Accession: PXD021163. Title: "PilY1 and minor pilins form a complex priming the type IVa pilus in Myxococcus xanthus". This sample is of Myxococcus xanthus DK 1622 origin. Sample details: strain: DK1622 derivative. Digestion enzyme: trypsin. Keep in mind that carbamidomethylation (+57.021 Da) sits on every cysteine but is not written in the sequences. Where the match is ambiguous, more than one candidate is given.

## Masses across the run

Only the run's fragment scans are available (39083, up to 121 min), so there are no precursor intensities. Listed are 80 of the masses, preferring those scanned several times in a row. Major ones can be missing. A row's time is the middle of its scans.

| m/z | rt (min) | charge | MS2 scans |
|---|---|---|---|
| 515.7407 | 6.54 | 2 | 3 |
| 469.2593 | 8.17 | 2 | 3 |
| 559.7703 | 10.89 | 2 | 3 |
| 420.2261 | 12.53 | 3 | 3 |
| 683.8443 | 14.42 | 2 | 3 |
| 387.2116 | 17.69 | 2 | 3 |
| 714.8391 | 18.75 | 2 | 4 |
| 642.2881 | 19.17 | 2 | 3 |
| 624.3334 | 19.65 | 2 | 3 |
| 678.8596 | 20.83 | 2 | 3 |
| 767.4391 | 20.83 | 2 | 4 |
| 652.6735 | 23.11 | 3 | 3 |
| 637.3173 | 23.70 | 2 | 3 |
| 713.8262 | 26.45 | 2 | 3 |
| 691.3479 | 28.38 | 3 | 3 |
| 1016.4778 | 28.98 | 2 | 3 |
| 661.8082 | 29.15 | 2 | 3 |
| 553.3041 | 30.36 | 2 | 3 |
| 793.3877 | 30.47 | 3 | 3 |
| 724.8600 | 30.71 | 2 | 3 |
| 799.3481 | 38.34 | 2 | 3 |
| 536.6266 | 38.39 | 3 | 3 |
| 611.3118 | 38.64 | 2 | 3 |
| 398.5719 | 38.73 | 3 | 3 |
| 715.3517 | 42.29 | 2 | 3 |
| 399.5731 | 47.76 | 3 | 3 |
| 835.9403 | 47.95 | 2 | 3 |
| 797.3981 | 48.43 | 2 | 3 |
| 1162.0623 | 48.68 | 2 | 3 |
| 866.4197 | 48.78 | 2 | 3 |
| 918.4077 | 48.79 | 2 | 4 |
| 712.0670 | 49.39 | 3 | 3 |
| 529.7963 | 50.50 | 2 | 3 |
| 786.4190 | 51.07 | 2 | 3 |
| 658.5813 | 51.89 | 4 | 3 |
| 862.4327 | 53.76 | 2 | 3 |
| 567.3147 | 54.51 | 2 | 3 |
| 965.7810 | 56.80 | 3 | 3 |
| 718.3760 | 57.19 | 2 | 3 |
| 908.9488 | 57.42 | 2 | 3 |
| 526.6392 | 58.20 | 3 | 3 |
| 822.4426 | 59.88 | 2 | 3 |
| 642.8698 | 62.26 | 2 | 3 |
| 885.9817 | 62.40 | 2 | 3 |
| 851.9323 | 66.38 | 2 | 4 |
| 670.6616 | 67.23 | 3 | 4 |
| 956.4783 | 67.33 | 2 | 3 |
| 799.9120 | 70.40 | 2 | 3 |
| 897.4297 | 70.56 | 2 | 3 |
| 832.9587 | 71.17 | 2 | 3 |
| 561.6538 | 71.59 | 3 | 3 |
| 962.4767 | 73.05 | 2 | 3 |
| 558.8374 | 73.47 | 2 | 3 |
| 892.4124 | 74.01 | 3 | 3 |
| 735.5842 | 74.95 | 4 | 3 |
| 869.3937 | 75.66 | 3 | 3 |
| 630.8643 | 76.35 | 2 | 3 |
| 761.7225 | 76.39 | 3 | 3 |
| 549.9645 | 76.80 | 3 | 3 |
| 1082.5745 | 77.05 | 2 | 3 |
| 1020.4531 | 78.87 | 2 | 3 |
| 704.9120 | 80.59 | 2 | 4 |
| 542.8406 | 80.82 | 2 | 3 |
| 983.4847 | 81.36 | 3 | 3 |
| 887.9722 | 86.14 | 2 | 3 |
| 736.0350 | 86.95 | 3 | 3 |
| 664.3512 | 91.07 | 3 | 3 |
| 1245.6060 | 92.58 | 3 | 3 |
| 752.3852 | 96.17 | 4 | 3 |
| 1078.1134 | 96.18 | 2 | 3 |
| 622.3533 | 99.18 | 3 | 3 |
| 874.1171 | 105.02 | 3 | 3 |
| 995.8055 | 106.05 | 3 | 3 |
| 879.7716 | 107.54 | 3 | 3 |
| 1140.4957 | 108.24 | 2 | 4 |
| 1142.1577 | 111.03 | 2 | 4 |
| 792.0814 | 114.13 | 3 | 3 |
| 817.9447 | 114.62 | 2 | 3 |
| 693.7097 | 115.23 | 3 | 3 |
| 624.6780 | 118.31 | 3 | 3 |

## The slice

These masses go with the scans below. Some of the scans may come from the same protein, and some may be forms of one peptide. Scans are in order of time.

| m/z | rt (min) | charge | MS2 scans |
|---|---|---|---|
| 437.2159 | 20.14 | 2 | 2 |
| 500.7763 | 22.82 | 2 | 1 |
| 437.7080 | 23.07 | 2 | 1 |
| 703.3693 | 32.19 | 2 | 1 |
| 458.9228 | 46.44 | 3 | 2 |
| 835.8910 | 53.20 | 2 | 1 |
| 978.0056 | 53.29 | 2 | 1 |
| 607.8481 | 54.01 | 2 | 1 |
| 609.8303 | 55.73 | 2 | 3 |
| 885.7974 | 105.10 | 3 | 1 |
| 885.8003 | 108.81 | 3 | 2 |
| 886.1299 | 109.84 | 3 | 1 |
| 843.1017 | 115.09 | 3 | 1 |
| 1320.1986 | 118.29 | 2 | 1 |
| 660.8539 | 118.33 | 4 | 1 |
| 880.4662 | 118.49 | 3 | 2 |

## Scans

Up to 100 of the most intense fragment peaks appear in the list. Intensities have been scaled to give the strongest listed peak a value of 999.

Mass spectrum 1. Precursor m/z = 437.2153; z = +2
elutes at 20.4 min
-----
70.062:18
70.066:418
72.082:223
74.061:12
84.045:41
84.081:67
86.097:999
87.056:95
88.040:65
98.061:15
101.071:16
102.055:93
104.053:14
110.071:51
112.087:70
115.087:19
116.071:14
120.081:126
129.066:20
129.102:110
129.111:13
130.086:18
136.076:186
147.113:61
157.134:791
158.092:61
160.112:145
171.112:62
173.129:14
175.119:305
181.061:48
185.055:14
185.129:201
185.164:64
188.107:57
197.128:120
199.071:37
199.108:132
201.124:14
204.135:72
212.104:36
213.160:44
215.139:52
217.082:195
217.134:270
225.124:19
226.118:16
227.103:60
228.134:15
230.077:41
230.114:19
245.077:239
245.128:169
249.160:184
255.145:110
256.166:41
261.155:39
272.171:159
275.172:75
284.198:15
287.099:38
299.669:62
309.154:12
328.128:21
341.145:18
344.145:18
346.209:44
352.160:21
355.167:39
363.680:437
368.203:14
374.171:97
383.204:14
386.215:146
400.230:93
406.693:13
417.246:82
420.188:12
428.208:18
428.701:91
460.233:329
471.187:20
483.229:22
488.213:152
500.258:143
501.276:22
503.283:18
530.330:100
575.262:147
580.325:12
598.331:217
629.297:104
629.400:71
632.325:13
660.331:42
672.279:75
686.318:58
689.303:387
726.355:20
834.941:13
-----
Sequence: ALNDGMPR
ID confidence: secure
From: Vegetative protein (MXAN_2650, Q1D904)
Peak identities: 70.07 is imm(P) | 86.10 is imm(L/I) | 87.06 is imm(N) | 88.04 is imm(D) | 104.05 is imm(M) | 112.09 is imm(R-NH3) | 157.13 is a2 | 158.09 is y1-NH3 | 175.12 is y1 | 185.13 is b2 | 228.13 is int(LN) | 230.08 is int(ND) | 255.15 is y2-NH3 | 272.17 is y2 | 287.10 is int(NDG) | 428.21 is precursor-H2O²⁺ | 428.70 is precursor-NH3²⁺ | 460.23 is y4 | 575.26 is y5 | 672.28 is y6-NH3 | 689.30 is y6
Apparently also in the isolation window: DEVLAAAGK (2+), giving 147.11 is y1 | 204.14 is y2 | 245.08 is b2 | 275.17 is y3 | 344.15 is b3 | 346.21 is y4 | 417.25 is y5 | 530.33 is y6 | 629.40 is y7

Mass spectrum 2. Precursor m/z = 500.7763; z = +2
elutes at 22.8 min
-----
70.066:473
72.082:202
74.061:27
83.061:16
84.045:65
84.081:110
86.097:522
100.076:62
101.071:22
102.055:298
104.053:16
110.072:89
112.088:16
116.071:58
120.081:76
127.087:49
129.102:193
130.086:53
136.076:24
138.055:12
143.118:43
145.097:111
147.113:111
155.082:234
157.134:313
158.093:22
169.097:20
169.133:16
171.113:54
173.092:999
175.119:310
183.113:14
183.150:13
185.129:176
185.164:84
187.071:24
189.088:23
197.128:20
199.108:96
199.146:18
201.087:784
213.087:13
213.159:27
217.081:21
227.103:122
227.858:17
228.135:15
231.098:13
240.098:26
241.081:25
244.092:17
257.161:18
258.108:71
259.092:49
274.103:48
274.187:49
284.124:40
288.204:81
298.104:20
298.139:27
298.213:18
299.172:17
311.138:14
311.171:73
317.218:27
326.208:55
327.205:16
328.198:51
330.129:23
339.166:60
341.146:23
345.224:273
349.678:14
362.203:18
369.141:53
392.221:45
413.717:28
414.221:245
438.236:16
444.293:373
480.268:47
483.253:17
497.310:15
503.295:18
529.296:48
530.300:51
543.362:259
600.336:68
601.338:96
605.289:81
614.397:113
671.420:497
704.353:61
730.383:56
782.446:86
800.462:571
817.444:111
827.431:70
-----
Sequence: AEEGAVVAVR
ID confidence: secure
From: DUF1611 domain-containing protein (MXAN_5109, Q1D260)
Peak identities: 72.08 is imm(V) | 84.05 is imm(E-H2O) | 102.06 is imm(E) | 112.09 is imm(R-NH3) | 143.12 is int(AV-CO) | 158.09 is y1-NH3 | 171.11 is int(AV) | 173.09 is a2 | 175.12 is y1 | 187.07 is int(EG) | 199.15 is int(VV) | 201.09 is b2 | 228.14 is int(GAV) | 231.10 is int(EE-CO) | 240.10 is int(EGA-H2O) | 241.08 is int(EE-H2O) | 257.16 is y2-NH3 | 258.11 is int(EGA) | 259.09 is int(EE) | 274.19 is y2 | 327.21 is int(GAVV) | 328.20 is y3-NH3 | 330.13 is b3 | 345.22 is y3 | 369.14 is b4-H2O | 392.22 is y8-NH3²⁺ | 444.29 is y4 | 543.36 is y5 | 614.40 is y6 | 671.42 is y7 | 782.45 is y8-H2O | 800.46 is y8

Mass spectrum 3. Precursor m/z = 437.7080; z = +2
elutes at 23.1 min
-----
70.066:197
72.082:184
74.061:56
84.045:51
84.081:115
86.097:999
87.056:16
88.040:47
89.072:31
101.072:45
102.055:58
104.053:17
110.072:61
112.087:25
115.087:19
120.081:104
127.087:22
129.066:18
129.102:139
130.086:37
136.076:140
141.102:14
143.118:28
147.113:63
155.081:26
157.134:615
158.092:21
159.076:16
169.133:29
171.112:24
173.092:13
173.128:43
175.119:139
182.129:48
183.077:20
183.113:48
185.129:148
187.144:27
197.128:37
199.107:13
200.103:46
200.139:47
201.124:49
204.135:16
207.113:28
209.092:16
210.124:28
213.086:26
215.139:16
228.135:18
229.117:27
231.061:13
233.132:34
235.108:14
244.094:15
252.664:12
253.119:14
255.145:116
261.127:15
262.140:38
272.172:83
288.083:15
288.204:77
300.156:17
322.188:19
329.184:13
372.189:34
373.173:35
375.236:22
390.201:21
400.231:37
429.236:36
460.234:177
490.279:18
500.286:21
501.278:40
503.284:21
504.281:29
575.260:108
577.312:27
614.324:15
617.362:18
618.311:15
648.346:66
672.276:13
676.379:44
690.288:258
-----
Compared with scan 1, this peptide measures about 0.99 Da heavier. Recurring here: scan 1's b2, y1, y2, y4 and y5. Shifted by that mass: scan 1's y6 to 690.29.
Sequence: ALN(deam)DGMPR
ID confidence: secure
From: Vegetative protein (MXAN_2650, Q1D904)
Peak identities: 70.07 is imm(P) | 86.10 is imm(L/I) | 88.04 is imm(D) | 104.05 is imm(M) | 112.09 is imm(R-NH3) | 157.13 is a2 | 158.09 is y1-NH3 | 175.12 is y1 | 185.13 is b2 | 201.12 is int(LN(deam)-CO) | 229.12 is int(LN(deam)) | 231.06 is int(N(deam)D) | 255.15 is y2-NH3 | 272.17 is y2 | 288.08 is int(N(deam)DG) | 300.16 is b3 | 460.23 is y4 | 575.26 is y5 | 672.28 is y6-H2O | 690.29 is y6

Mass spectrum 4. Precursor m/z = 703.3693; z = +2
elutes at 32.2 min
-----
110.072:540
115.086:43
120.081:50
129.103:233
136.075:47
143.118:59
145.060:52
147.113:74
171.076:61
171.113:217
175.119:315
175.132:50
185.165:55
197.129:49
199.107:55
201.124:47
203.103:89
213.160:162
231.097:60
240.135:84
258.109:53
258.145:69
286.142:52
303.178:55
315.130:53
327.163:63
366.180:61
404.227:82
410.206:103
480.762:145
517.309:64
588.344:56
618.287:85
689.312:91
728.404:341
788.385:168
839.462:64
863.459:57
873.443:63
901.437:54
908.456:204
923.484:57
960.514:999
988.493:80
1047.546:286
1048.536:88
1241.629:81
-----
Sequence: LGSTSPSSTALTAGR
ID confidence: secure
From: Vegetative protein (MXAN_2650, Q1D904)
Peak identities: 143.12 is a2 | 145.06 is int(GS) | 171.11 is b2 | 175.12 is y1 | 240.14 is b3-H2O | 258.15 is b3 | 286.14 is int(TSP) | 303.18 is y3 | 404.23 is y4 | 480.76 is y10²⁺ | 517.31 is y5 | 588.34 is y6 | 863.46 is y9 | 960.51 is y10 | 1047.55 is y11

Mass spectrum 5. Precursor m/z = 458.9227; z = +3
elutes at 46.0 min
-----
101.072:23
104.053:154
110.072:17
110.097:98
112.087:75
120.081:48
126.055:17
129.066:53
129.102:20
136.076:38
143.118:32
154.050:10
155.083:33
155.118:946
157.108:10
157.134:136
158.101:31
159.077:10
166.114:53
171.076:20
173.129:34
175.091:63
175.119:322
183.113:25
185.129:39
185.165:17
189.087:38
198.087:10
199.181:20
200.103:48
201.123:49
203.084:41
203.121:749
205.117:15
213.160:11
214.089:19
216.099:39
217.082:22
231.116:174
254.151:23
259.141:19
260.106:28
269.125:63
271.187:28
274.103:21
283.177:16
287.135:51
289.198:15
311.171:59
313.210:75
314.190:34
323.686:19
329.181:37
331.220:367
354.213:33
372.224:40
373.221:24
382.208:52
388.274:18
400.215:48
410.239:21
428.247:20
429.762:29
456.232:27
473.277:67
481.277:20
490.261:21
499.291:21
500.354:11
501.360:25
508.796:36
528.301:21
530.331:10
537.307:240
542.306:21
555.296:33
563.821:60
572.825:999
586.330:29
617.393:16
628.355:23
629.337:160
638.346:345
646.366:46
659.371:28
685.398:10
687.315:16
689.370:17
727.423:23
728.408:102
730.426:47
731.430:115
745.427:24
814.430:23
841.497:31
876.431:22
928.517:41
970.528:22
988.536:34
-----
Sequence: VMAGASLVSLDRR
ID confidence: secure
From: Vegetative protein (MXAN_2650, Q1D904)
Peak identities: 101.07 is int(AG-CO) | 104.05 is imm(M) | 112.09 is imm(R-NH3) | 129.07 is int(AG) | 157.11 is y1-H2O | 159.08 is int(AS) | 166.11 is y2²⁺ | 173.13 is int(SL-CO) | 175.09 is int(MA-CO) | 175.12 is y1 | 183.11 is int(SL-H2O) | 185.17 is int(LV-CO) | 198.09 is int(GAS-H2O) | 200.10 is int(AGA) | 201.12 is int(SL) | 203.08 is int(MA) | 203.12 is a2 | 213.16 is int(LV) | 216.10 is int(GAS) | 231.12 is b2 | 260.11 is int(MAG) | 287.14 is int(AGAS) | 313.21 is y2-H2O | 314.19 is y2-NH3 | 323.69 is y5²⁺ | 329.18 is int(GASL) | 331.22 is y2 | 373.22 is y6²⁺ | 429.76 is y7²⁺ | 473.28 is y8²⁺ | 508.80 is y9²⁺ | 528.30 is y10-H2O²⁺ | 537.31 is y10²⁺ | 542.31 is y4-NH3 | 563.82 is y11-H2O²⁺ | 572.83 is y11²⁺ | 628.36 is y5-H2O | 629.34 is y5-NH3 | 638.35 is y12²⁺ | 646.37 is y5 | 727.42 is y6-H2O | 728.41 is y6-NH3 | 745.43 is y6 | 841.50 is y7-NH3 | 928.52 is y8-NH3

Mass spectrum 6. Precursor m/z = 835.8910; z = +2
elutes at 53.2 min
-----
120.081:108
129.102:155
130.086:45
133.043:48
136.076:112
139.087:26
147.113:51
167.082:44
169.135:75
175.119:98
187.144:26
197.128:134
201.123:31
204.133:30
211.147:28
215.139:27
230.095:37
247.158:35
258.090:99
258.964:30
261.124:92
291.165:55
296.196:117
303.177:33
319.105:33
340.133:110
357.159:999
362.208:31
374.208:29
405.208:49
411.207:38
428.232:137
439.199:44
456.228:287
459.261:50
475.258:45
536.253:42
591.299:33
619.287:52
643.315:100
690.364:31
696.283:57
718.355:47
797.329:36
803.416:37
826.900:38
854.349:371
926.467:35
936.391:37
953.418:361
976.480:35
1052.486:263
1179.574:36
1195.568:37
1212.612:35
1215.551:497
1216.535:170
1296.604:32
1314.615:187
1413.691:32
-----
Sequence: CPVVYVVGTCMNSGK
ID confidence: secure
From: DUF1611 domain-containing protein (MXAN_5109, Q1D260)
Peak identities: 129.10 is y1-H2O | 130.09 is y1-NH3 | 133.04 is a1 | 136.08 is imm(Y) | 147.11 is y1 | 169.14 is int(PV-CO) | 197.13 is int(PV) | 204.13 is y2 | 230.10 is a2 | 258.09 is b2 | 291.17 is y3 | 296.20 is int(PVV) | 319.11 is int(GTC) | 357.16 is b3 | 362.21 is int(VVY) | 405.21 is y4 | 428.23 is a4 | 456.23 is b4 | 459.26 is int(PVVY) | 536.25 is y5 | 591.30 is a5 | 619.29 is b5 | 690.36 is a6 | 696.28 is y6 | 718.36 is b6 | 797.33 is y7 | 854.35 is y8 | 936.39 is y9-NH3 | 953.42 is y9 | 1052.49 is y10 | 1215.55 is y11 | 1296.60 is y12-H2O | 1314.62 is y12 | 1413.69 is y13

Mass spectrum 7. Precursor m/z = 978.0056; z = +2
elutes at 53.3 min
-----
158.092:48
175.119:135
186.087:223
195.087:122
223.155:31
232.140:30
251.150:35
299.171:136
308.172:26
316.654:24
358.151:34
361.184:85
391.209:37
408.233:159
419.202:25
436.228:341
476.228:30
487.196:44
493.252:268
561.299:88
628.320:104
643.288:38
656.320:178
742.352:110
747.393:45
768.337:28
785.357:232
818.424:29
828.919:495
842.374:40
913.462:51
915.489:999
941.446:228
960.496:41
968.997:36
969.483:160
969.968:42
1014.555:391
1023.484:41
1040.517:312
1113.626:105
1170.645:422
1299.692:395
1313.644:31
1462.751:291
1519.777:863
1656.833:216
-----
Sequence: NALHGYEGVVPASVTVGER
ID confidence: secure
From: DUF1611 domain-containing protein (MXAN_5109, Q1D260)
Peak identities: 158.09 is a2 | 175.12 is y1 | 186.09 is b2 | 195.09 is int(HG) | 223.16 is int(LH-CO) | 251.15 is int(LH) | 299.17 is b3 | 308.17 is int(LHG) | 358.15 is int(HGY) | 361.18 is y3 | 408.23 is a4 | 419.20 is b4-NH3 | 436.23 is b4 | 476.23 is b5-NH3 | 487.20 is int(HGYE) | 493.25 is b5 | 561.30 is y5 | 628.32 is a6 | 656.32 is b6 | 747.39 is y7 | 768.34 is b7-NH3 | 785.36 is b7 | 828.92 is y16²⁺ | 842.37 is b8 | 915.49 is y9 | 941.45 is b9 | 969.00 is precursor-H2O²⁺ | 969.48 is precursor-NH3²⁺ | 1014.56 is y10 | 1023.48 is b10-NH3 | 1040.52 is b10 | 1113.63 is y11 | 1170.65 is y12 | 1299.69 is y13 | 1462.75 is y14 | 1519.78 is y15 | 1656.83 is y16

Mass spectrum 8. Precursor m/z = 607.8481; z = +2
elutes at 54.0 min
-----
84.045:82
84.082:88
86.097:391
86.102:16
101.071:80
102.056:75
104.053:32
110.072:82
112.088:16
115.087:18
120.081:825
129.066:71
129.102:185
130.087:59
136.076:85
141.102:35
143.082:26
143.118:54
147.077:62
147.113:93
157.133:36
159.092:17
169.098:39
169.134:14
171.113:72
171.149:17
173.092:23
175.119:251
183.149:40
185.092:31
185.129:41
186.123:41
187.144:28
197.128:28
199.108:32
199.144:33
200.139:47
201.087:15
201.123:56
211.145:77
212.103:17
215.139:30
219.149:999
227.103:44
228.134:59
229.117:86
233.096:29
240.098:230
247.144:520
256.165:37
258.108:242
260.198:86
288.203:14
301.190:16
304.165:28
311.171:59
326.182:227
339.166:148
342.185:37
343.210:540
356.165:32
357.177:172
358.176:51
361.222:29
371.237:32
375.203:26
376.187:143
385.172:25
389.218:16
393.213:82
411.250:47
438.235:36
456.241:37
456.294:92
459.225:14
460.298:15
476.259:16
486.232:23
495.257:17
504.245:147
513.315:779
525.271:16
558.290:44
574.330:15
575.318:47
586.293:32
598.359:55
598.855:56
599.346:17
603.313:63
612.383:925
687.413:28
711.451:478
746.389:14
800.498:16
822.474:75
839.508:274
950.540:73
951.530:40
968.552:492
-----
Sequence: FVEQVVGIPAR
ID confidence: secure
From: DUF1611 domain-containing protein (MXAN_5109, Q1D260)
Peak identities: 84.05 is imm(E-H2O) | 86.10 is imm(L/I) | 101.07 is imm(Q) | 102.06 is imm(E) | 112.09 is imm(R-NH3) | 120.08 is imm(F) | 141.10 is int(PA-CO) | 143.12 is int(GI-CO) | 169.10 is int(PA) | 171.11 is int(GI) | 171.15 is int(VV-CO) | 175.12 is y1 | 183.15 is int(IP-CO) | 199.14 is int(VV) | 200.14 is int(QV-CO) | 201.12 is int(VE-CO) | 211.15 is int(IP) | 219.15 is a2 | 228.13 is int(QV) | 229.12 is int(VE) | 240.10 is int(EQ-H2O) | 247.14 is b2 | 256.17 is int(VVG) | 258.11 is int(EQ) | 326.18 is y3-NH3 | 339.17 is int(VEQ-H2O) | 343.21 is y3 | 357.18 is int(VEQ) | 358.18 is b3-H2O | 376.19 is b3 | 456.29 is y4 | 486.23 is b4-H2O | 504.25 is b4 | 513.32 is y5 | 575.32 is a5 | 586.29 is b5-NH3 | 603.31 is b5 | 612.38 is y6 | 711.45 is y7 | 839.51 is y8 | 950.54 is y9-H2O | 951.53 is b9-H2O | 968.55 is y9

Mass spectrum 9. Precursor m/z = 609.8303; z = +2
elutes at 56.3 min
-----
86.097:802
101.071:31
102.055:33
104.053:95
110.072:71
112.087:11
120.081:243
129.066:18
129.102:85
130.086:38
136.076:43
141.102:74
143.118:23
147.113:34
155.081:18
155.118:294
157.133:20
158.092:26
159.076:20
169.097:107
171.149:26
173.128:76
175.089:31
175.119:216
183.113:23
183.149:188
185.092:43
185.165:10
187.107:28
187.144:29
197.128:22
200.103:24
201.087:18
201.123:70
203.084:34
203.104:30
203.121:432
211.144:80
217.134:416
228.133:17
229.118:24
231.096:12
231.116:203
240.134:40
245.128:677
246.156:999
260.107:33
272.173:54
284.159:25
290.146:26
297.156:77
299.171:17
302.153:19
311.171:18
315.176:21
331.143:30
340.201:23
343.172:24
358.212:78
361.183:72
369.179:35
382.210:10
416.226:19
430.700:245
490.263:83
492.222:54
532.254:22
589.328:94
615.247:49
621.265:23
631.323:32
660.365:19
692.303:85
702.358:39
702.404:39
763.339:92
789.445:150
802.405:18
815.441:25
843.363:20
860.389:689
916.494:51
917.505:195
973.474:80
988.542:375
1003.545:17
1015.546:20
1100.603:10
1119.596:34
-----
Compared with scan 5, the neutral mass is about 156.10 Da lighter. Recurring here: scan 5's b2 and y1. Shifted by that mass: scan 5's y5 to 490.26 (y4 here), y6 to 589.33 (y5 here).
Sequence: VMAGASLVSLDR
ID confidence: secure
From: Vegetative protein (MXAN_2650, Q1D904)
Peak identities: 86.10 is imm(L/I) | 104.05 is imm(M) | 112.09 is imm(R-NH3) | 158.09 is y1-NH3 | 175.12 is y1 | 200.10 is int(AGA) | 203.12 is a2 | 231.12 is b2 | 260.11 is int(MAG) | 290.15 is y2 | 302.15 is b3 | 331.14 is int(MAGA) | 490.26 is y4 | 589.33 is y5 | 789.45 is y7 | 917.51 is y9 | 988.54 is y10

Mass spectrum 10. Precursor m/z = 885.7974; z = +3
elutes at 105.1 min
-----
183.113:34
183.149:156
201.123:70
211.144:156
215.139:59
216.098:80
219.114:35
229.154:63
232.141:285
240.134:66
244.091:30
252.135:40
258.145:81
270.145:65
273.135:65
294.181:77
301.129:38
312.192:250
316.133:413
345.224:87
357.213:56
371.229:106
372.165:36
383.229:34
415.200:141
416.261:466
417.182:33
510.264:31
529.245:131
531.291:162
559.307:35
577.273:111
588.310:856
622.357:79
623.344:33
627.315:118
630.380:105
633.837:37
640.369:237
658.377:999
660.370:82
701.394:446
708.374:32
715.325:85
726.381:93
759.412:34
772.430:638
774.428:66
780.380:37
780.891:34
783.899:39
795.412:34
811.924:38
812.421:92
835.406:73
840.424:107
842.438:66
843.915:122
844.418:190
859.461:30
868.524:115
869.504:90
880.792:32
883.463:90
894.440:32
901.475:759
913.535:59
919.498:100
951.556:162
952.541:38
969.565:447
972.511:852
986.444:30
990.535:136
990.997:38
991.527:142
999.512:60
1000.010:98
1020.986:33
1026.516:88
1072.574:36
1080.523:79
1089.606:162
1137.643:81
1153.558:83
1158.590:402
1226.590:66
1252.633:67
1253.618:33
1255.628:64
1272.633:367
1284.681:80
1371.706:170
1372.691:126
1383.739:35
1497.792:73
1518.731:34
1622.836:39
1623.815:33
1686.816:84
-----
Sequence: KELSTVPLTPAM(ox)VNWAEALGDAIGR
ID confidence: secure
From: Vegetative protein (MXAN_2650, Q1D904)
Peak identities: 183.11 is int(LS-H2O) | 183.15 is int(PL-CO) | 201.12 is int(LS) | 211.14 is int(PL) | 215.14 is int(LT) | 232.14 is y2 | 240.13 is b2-H2O | 244.09 is int(GDA) | 252.14 is int(TPA-H2O) | 258.15 is b2 | 270.15 is int(TPA) | 273.14 is int(NW-CO) | 294.18 is int(PLT-H2O) | 301.13 is int(NW) | 312.19 is int(PLT) | 316.13 is int(PAM(ox)) | 345.22 is y3 | 371.23 is b3 | 372.17 is int(NWA) | 383.23 is int(LTPA) | 415.20 is int(PAM(ox)V) | 416.26 is y4 | 417.18 is int(TPAM(ox)) | 529.25 is int(PAM(ox)VN) | 531.29 is y5 | 559.31 is b5 | 588.31 is y6 | 627.32 is int(PLTPAM(ox)) | 630.38 is a6 | 633.84 is b12-H2O²⁺ | 640.37 is b6-H2O | 658.38 is b6 | 701.39 is y7 | 715.33 is int(PAM(ox)VNW) | 772.43 is y8 | 835.41 is y16-NH3²⁺ | 842.44 is b15²⁺ | 843.92 is y16²⁺ | 844.42 is y16²⁺ iso1 | 868.52 is b8 | 883.46 is y9-H2O | 894.44 is y17²⁺ | 901.48 is y9 | 951.56 is b9-H2O | 952.54 is b9-NH3 | 969.57 is b9 | 972.51 is y10 | 991.00 is y19-NH3²⁺ | 999.51 is y19²⁺ | 1000.01 is y19²⁺ iso1 | 1137.64 is b11 | 1158.59 is y11 | 1272.63 is y12 | 1284.68 is b12 | 1371.71 is y13 | 1383.74 is b13 | 1497.79 is b14 | 1518.73 is y14 | 1622.84 is y16-CH4SO | 1686.82 is y16

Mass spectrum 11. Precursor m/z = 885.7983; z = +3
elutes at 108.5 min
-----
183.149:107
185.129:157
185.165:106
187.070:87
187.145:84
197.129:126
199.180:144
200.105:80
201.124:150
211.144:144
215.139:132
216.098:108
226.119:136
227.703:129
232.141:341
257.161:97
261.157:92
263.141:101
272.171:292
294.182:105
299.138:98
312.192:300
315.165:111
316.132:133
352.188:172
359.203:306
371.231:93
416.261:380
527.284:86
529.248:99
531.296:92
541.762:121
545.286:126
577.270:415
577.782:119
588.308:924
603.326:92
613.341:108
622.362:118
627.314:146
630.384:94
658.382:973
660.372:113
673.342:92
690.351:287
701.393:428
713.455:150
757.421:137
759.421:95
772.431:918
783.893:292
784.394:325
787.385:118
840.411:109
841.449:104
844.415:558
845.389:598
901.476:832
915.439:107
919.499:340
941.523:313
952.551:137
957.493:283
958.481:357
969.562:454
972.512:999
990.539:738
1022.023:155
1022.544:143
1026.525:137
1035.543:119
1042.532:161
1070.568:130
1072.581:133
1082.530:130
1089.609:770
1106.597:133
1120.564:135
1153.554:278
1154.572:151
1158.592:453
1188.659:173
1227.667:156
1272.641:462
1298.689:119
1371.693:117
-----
Same precursor as scan 10, but 3 min later. Shared peaks include scan 10's y6, y7, y8, y9, y10, y11, y12 and y13.
Sequence: KELSTVPLTPAM(ox)VNWAEALGDAIGR
ID confidence: secure
From: Vegetative protein (MXAN_2650, Q1D904)
Peak identities: 232.14 is y2 | 294.18 is int(PLT-H2O) | 312.19 is int(PLT) | 316.13 is int(PAM(ox)) | 371.23 is b3 | 416.26 is y4 | 529.25 is int(PAM(ox)VN) | 531.30 is y5 | 588.31 is y6 | 627.31 is int(PLTPAM(ox)) | 630.38 is a6 | 658.38 is b6 | 701.39 is y7 | 772.43 is y8 | 901.48 is y9 | 952.55 is b9-NH3 | 969.56 is b9 | 972.51 is y10 | 1120.56 is b21²⁺ | 1158.59 is y11 | 1272.64 is y12 | 1371.69 is y13

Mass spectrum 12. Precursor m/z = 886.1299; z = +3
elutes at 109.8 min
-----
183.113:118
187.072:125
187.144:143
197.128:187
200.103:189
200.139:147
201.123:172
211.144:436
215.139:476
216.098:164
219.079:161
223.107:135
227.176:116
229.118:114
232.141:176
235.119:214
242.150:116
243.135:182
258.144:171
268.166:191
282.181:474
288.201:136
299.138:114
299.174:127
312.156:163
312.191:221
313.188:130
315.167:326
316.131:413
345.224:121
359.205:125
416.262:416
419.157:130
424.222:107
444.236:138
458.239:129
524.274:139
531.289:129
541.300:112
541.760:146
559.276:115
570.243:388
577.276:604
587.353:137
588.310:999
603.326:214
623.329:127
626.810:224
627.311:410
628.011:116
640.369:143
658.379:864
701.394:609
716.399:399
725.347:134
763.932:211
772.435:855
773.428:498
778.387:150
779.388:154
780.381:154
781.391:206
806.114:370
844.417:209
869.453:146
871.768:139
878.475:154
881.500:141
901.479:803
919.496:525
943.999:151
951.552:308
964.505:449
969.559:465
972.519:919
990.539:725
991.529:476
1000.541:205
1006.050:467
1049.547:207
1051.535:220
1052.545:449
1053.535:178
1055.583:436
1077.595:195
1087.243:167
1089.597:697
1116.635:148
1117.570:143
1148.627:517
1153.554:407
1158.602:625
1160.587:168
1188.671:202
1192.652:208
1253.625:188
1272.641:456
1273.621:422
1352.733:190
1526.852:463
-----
Compared with scan 11, this peptide measures about 0.99 Da heavier. Recurring here: scan 11's y4, y5, y6, y7, y8, y9, y10 and y11. Moved by the same mass: that scan's y12 to 1273.62.
Sequence: KELSTVPLTPAM(ox)VN(deam)WAEALGDAIGR
ID confidence: probable
From: Vegetative protein (MXAN_2650, Q1D904)
Peak identities: 232.14 is y2 | 242.15 is int(ALG) | 258.14 is b2 | 312.19 is int(PLT) | 316.13 is int(PAM(ox)) | 345.22 is y3 | 416.26 is y4 | 531.29 is y5 | 541.30 is b5-H2O | 588.31 is y6 | 640.37 is b6-H2O | 658.38 is b6 | 701.39 is y7 | 772.44 is y8 | 844.42 is y16²⁺ | 869.45 is b16-H2O²⁺ | 901.48 is y9 | 951.55 is b9-H2O | 969.56 is b9 | 972.52 is y10 | 1049.55 is y20²⁺ | 1158.60 is y11 | 1273.62 is y12

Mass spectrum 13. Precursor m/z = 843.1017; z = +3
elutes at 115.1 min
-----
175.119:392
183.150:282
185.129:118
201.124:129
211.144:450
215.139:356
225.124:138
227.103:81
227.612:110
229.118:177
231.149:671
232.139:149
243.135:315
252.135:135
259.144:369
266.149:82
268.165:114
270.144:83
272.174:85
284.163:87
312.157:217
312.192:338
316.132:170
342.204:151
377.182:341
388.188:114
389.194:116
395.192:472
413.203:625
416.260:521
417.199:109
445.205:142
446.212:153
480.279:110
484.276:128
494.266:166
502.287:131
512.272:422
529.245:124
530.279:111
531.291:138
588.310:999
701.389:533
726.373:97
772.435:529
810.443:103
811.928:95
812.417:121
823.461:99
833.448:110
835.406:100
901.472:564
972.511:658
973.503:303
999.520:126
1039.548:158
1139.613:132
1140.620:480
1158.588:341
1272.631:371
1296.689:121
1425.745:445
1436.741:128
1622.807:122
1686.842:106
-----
Relative to scan 10, this peptide measures about 128.09 Da lighter. Recurring here: that scan's y7, y8, y9, y10, y11, y12, y16 and y19²⁺. Shifted by that mass: scan 10's b3 to 243.14 (b2 here), b6 to 530.28 (b5 here).
Sequence: ELSTVPLTPAM(ox)VNWAEALGDAIGR
ID confidence: secure
From: Vegetative protein (MXAN_2650, Q1D904)
Peak identities: 175.12 is y1 | 183.15 is int(PL-CO) | 185.13 is int(AL) | 201.12 is int(LS) | 211.14 is int(PL) | 215.14 is a2 | 225.12 is b2-H2O | 232.14 is y2 | 243.14 is b2 | 252.14 is int(TPA-H2O) | 266.15 is y5²⁺ | 270.14 is int(TPA) | 312.16 is b3-H2O | 312.19 is int(PLT) | 316.13 is int(PAM(ox)) | 413.20 is b4-H2O | 416.26 is y4 | 480.28 is int(PLTPA) | 502.29 is a5 | 512.27 is b5-H2O | 529.25 is int(PAM(ox)VN) | 530.28 is b5 | 531.29 is y5 | 588.31 is y6 | 701.39 is y7 | 772.44 is y8 | 823.46 is b8-H2O | 835.41 is y16-NH3²⁺ | 901.47 is y9 | 972.51 is y10 | 999.52 is y19²⁺ | 1158.59 is y11 | 1272.63 is y12 | 1686.84 is y16

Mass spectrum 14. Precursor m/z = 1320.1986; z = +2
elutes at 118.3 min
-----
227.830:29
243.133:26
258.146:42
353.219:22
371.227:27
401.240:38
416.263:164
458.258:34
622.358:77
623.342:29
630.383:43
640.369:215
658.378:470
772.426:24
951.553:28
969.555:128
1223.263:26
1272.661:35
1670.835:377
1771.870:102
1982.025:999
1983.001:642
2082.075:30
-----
Compared with scan 10, this peptide measures about 15.99 Da lighter. Recurring here: scan 10's b2, b3, b6, b9, y4 and y8. Moved by the same mass: scan 10's y16 to 1670.84.
Sequence: KELSTVPLTPAMVNWAEALGDAIGR
ID confidence: probable
From: Vegetative protein (MXAN_2650, Q1D904)
Peak identities: 243.13 is int(EL) | 258.15 is b2 | 353.22 is b3-H2O | 371.23 is b3 | 401.24 is int(LSTV) | 416.26 is y4 | 458.26 is b4 | 630.38 is a6 | 640.37 is b6-H2O | 658.38 is b6 | 772.43 is y8 | 951.55 is b9-H2O | 969.56 is b9 | 1670.84 is y16 | 1771.87 is y17 | 1982.03 is y19

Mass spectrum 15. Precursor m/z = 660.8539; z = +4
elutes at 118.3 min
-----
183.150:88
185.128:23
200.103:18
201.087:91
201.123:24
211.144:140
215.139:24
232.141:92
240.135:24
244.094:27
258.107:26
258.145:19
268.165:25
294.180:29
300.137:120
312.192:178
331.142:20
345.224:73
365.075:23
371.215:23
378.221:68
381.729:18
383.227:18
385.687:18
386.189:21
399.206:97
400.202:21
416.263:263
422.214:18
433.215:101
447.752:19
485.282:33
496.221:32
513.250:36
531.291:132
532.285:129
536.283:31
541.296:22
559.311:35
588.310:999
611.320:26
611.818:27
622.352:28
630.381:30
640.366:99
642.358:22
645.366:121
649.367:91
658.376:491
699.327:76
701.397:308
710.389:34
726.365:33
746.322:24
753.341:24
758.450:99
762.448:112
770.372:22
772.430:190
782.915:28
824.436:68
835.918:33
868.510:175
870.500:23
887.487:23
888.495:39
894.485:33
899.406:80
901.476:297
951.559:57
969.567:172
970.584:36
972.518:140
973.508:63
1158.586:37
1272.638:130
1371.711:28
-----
Sequence: KELSTVPLTPAMVNWAEALGDAIGR selected as M+1
ID confidence: secure
From: Vegetative protein (MXAN_2650, Q1D904)
Peak identities: 183.15 is int(PL-CO) | 185.13 is int(AL) | 201.09 is int(AE) | 201.12 is int(LS) | 211.14 is int(PL) | 215.14 is int(LT) | 232.14 is y2 | 240.14 is b2-H2O | 244.09 is int(GDA) | 258.15 is b2 | 294.18 is int(PLT-H2O) | 300.14 is int(PAM) | 312.19 is int(PLT) | 345.22 is y3 | 378.22 is b7²⁺ | 383.23 is int(LTPA) | 399.21 is int(PAMV) | 416.26 is y4 | 485.28 is b9²⁺ | 513.25 is int(PAMVN) | 531.29 is y5 | 541.30 is b5-H2O | 559.31 is b5 | 588.31 is y6 | 611.32 is int(PLTPAM) | 630.38 is a6 | 640.37 is b6-H2O | 658.38 is b6 | 699.33 is int(PAMVNW) | 701.40 is y7 | 772.43 is y8 | 835.92 is y16²⁺ | 868.51 is b8 | 901.48 is y9 | 951.56 is b9-H2O | 969.57 is b9 | 972.52 is y10 | 1158.59 is y11 | 1272.64 is y12 | 1371.71 is y13

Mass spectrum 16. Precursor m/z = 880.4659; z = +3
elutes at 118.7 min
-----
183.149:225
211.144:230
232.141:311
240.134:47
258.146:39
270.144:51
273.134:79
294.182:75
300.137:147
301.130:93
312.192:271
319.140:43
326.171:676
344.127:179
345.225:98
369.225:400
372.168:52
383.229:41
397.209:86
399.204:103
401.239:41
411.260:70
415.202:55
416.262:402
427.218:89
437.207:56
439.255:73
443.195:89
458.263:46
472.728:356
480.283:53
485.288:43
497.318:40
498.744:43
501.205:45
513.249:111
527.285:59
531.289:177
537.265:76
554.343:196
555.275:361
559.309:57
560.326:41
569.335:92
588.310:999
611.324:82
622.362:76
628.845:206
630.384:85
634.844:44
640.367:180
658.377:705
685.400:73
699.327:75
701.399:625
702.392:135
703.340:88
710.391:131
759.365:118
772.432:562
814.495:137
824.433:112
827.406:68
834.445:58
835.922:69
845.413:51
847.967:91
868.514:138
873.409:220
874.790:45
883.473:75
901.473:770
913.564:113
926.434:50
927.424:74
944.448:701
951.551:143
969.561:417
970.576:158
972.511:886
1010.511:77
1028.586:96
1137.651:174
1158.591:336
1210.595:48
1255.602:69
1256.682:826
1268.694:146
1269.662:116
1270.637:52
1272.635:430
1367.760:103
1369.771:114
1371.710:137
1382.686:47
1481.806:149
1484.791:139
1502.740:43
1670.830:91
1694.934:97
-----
The same neutral mass as scan 14, at another charge and at about the same time. The peaks in common include that scan's b2, b4, b6, b9, y4, y8 and y16.
Sequence: KELSTVPLTPAMVNWAEALGDAIGR
ID confidence: secure
From: Vegetative protein (MXAN_2650, Q1D904)
Peak identities: 183.15 is int(PL-CO) | 211.14 is int(PL) | 232.14 is y2 | 240.13 is b2-H2O | 258.15 is b2 | 270.14 is int(TPA) | 273.13 is int(NW-CO) | 294.18 is int(PLT-H2O) | 300.14 is int(PAM) | 301.13 is int(NW) | 312.19 is int(PLT) | 345.23 is y3 | 372.17 is int(NWA) | 383.23 is int(LTPA) | 399.20 is int(PAMV) | 401.24 is int(LSTV) | 411.26 is int(TVPL) | 416.26 is y4 | 458.26 is b4 | 480.28 is int(PLTPA) | 485.29 is b9²⁺ | 513.25 is int(PAMVN) | 531.29 is y5 | 559.31 is b5 | 560.33 is b11-H2O²⁺ | 569.34 is b11²⁺ | 588.31 is y6 | 611.32 is int(PLTPAM) | 630.38 is a6 | 634.84 is b12²⁺ | 640.37 is b6-H2O | 658.38 is b6 | 699.33 is int(PAMVNW) | 701.40 is y7 | 772.43 is y8 | 827.41 is y16-NH3²⁺ | 834.45 is b15²⁺ | 835.92 is y16²⁺ | 868.51 is b8 | 874.79 is precursor-NH3³⁺ | 901.47 is y9 | 951.55 is b9-H2O | 969.56 is b9 | 972.51 is y10 | 1137.65 is b11 | 1158.59 is y11 | 1255.60 is y12-NH3 | 1268.69 is b12 | 1272.64 is y12 | 1367.76 is b13 | 1371.71 is y13 | 1481.81 is b14 | 1502.74 is y14 | 1670.83 is y16

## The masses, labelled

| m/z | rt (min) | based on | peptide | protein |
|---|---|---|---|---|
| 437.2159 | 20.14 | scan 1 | ALNDGMPR | Vegetative protein (Q1D904) |
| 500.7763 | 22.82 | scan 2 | AEEGAVVAVR | DUF1611 domain-containing protein (Q1D260) |
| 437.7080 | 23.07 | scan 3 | ALN(deam)DGMPR | Vegetative protein (Q1D904) |
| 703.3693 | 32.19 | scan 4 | LGSTSPSSTALTAGR | Vegetative protein (Q1D904) |
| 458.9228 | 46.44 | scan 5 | VMAGASLVSLDRR | Vegetative protein (Q1D904) |
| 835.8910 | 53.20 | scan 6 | CPVVYVVGTCMNSGK | DUF1611 domain-containing protein (Q1D260) |
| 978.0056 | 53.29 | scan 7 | NALHGYEGVVPASVTVGER | DUF1611 domain-containing protein (Q1D260) |
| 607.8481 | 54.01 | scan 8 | FVEQVVGIPAR | DUF1611 domain-containing protein (Q1D260) |
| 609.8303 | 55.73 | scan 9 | VMAGASLVSLDR | Vegetative protein (Q1D904) |
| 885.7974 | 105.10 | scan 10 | KELSTVPLTPAM(ox)VNWAEALGDAIGR | Vegetative protein (Q1D904) |
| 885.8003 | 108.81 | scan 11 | KELSTVPLTPAM(ox)VNWAEALGDAIGR | Vegetative protein (Q1D904) |
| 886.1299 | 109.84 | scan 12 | KELSTVPLTPAM(ox)VN(deam)WAEALGDAIGR | Vegetative protein (Q1D904) |
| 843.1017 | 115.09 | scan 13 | ELSTVPLTPAM(ox)VNWAEALGDAIGR | Vegetative protein (Q1D904) |
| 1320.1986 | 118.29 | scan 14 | KELSTVPLTPAMVNWAEALGDAIGR | Vegetative protein (Q1D904) |
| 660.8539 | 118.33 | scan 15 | KELSTVPLTPAMVNWAEALGDAIGR selected as M+1 | Vegetative protein (Q1D904) |
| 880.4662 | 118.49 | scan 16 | KELSTVPLTPAMVNWAEALGDAIGR | Vegetative protein (Q1D904) |

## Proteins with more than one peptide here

- Scans 1, 3, 4, 5, 9, 10, 11, 12, 13, 14, 15 and 16: 6 peptides of Vegetative protein (MXAN_2650, Q1D904). These scans cover residues 6-30, 35-57 and 65-77 of its 111 residues.
- Scans 2, 6, 7 and 8: 4 peptides of DUF1611 domain-containing protein (MXAN_5109, Q1D260). These scans cover residues 29-38, 73-91, 153-167 and 316-326 of its 353 residues.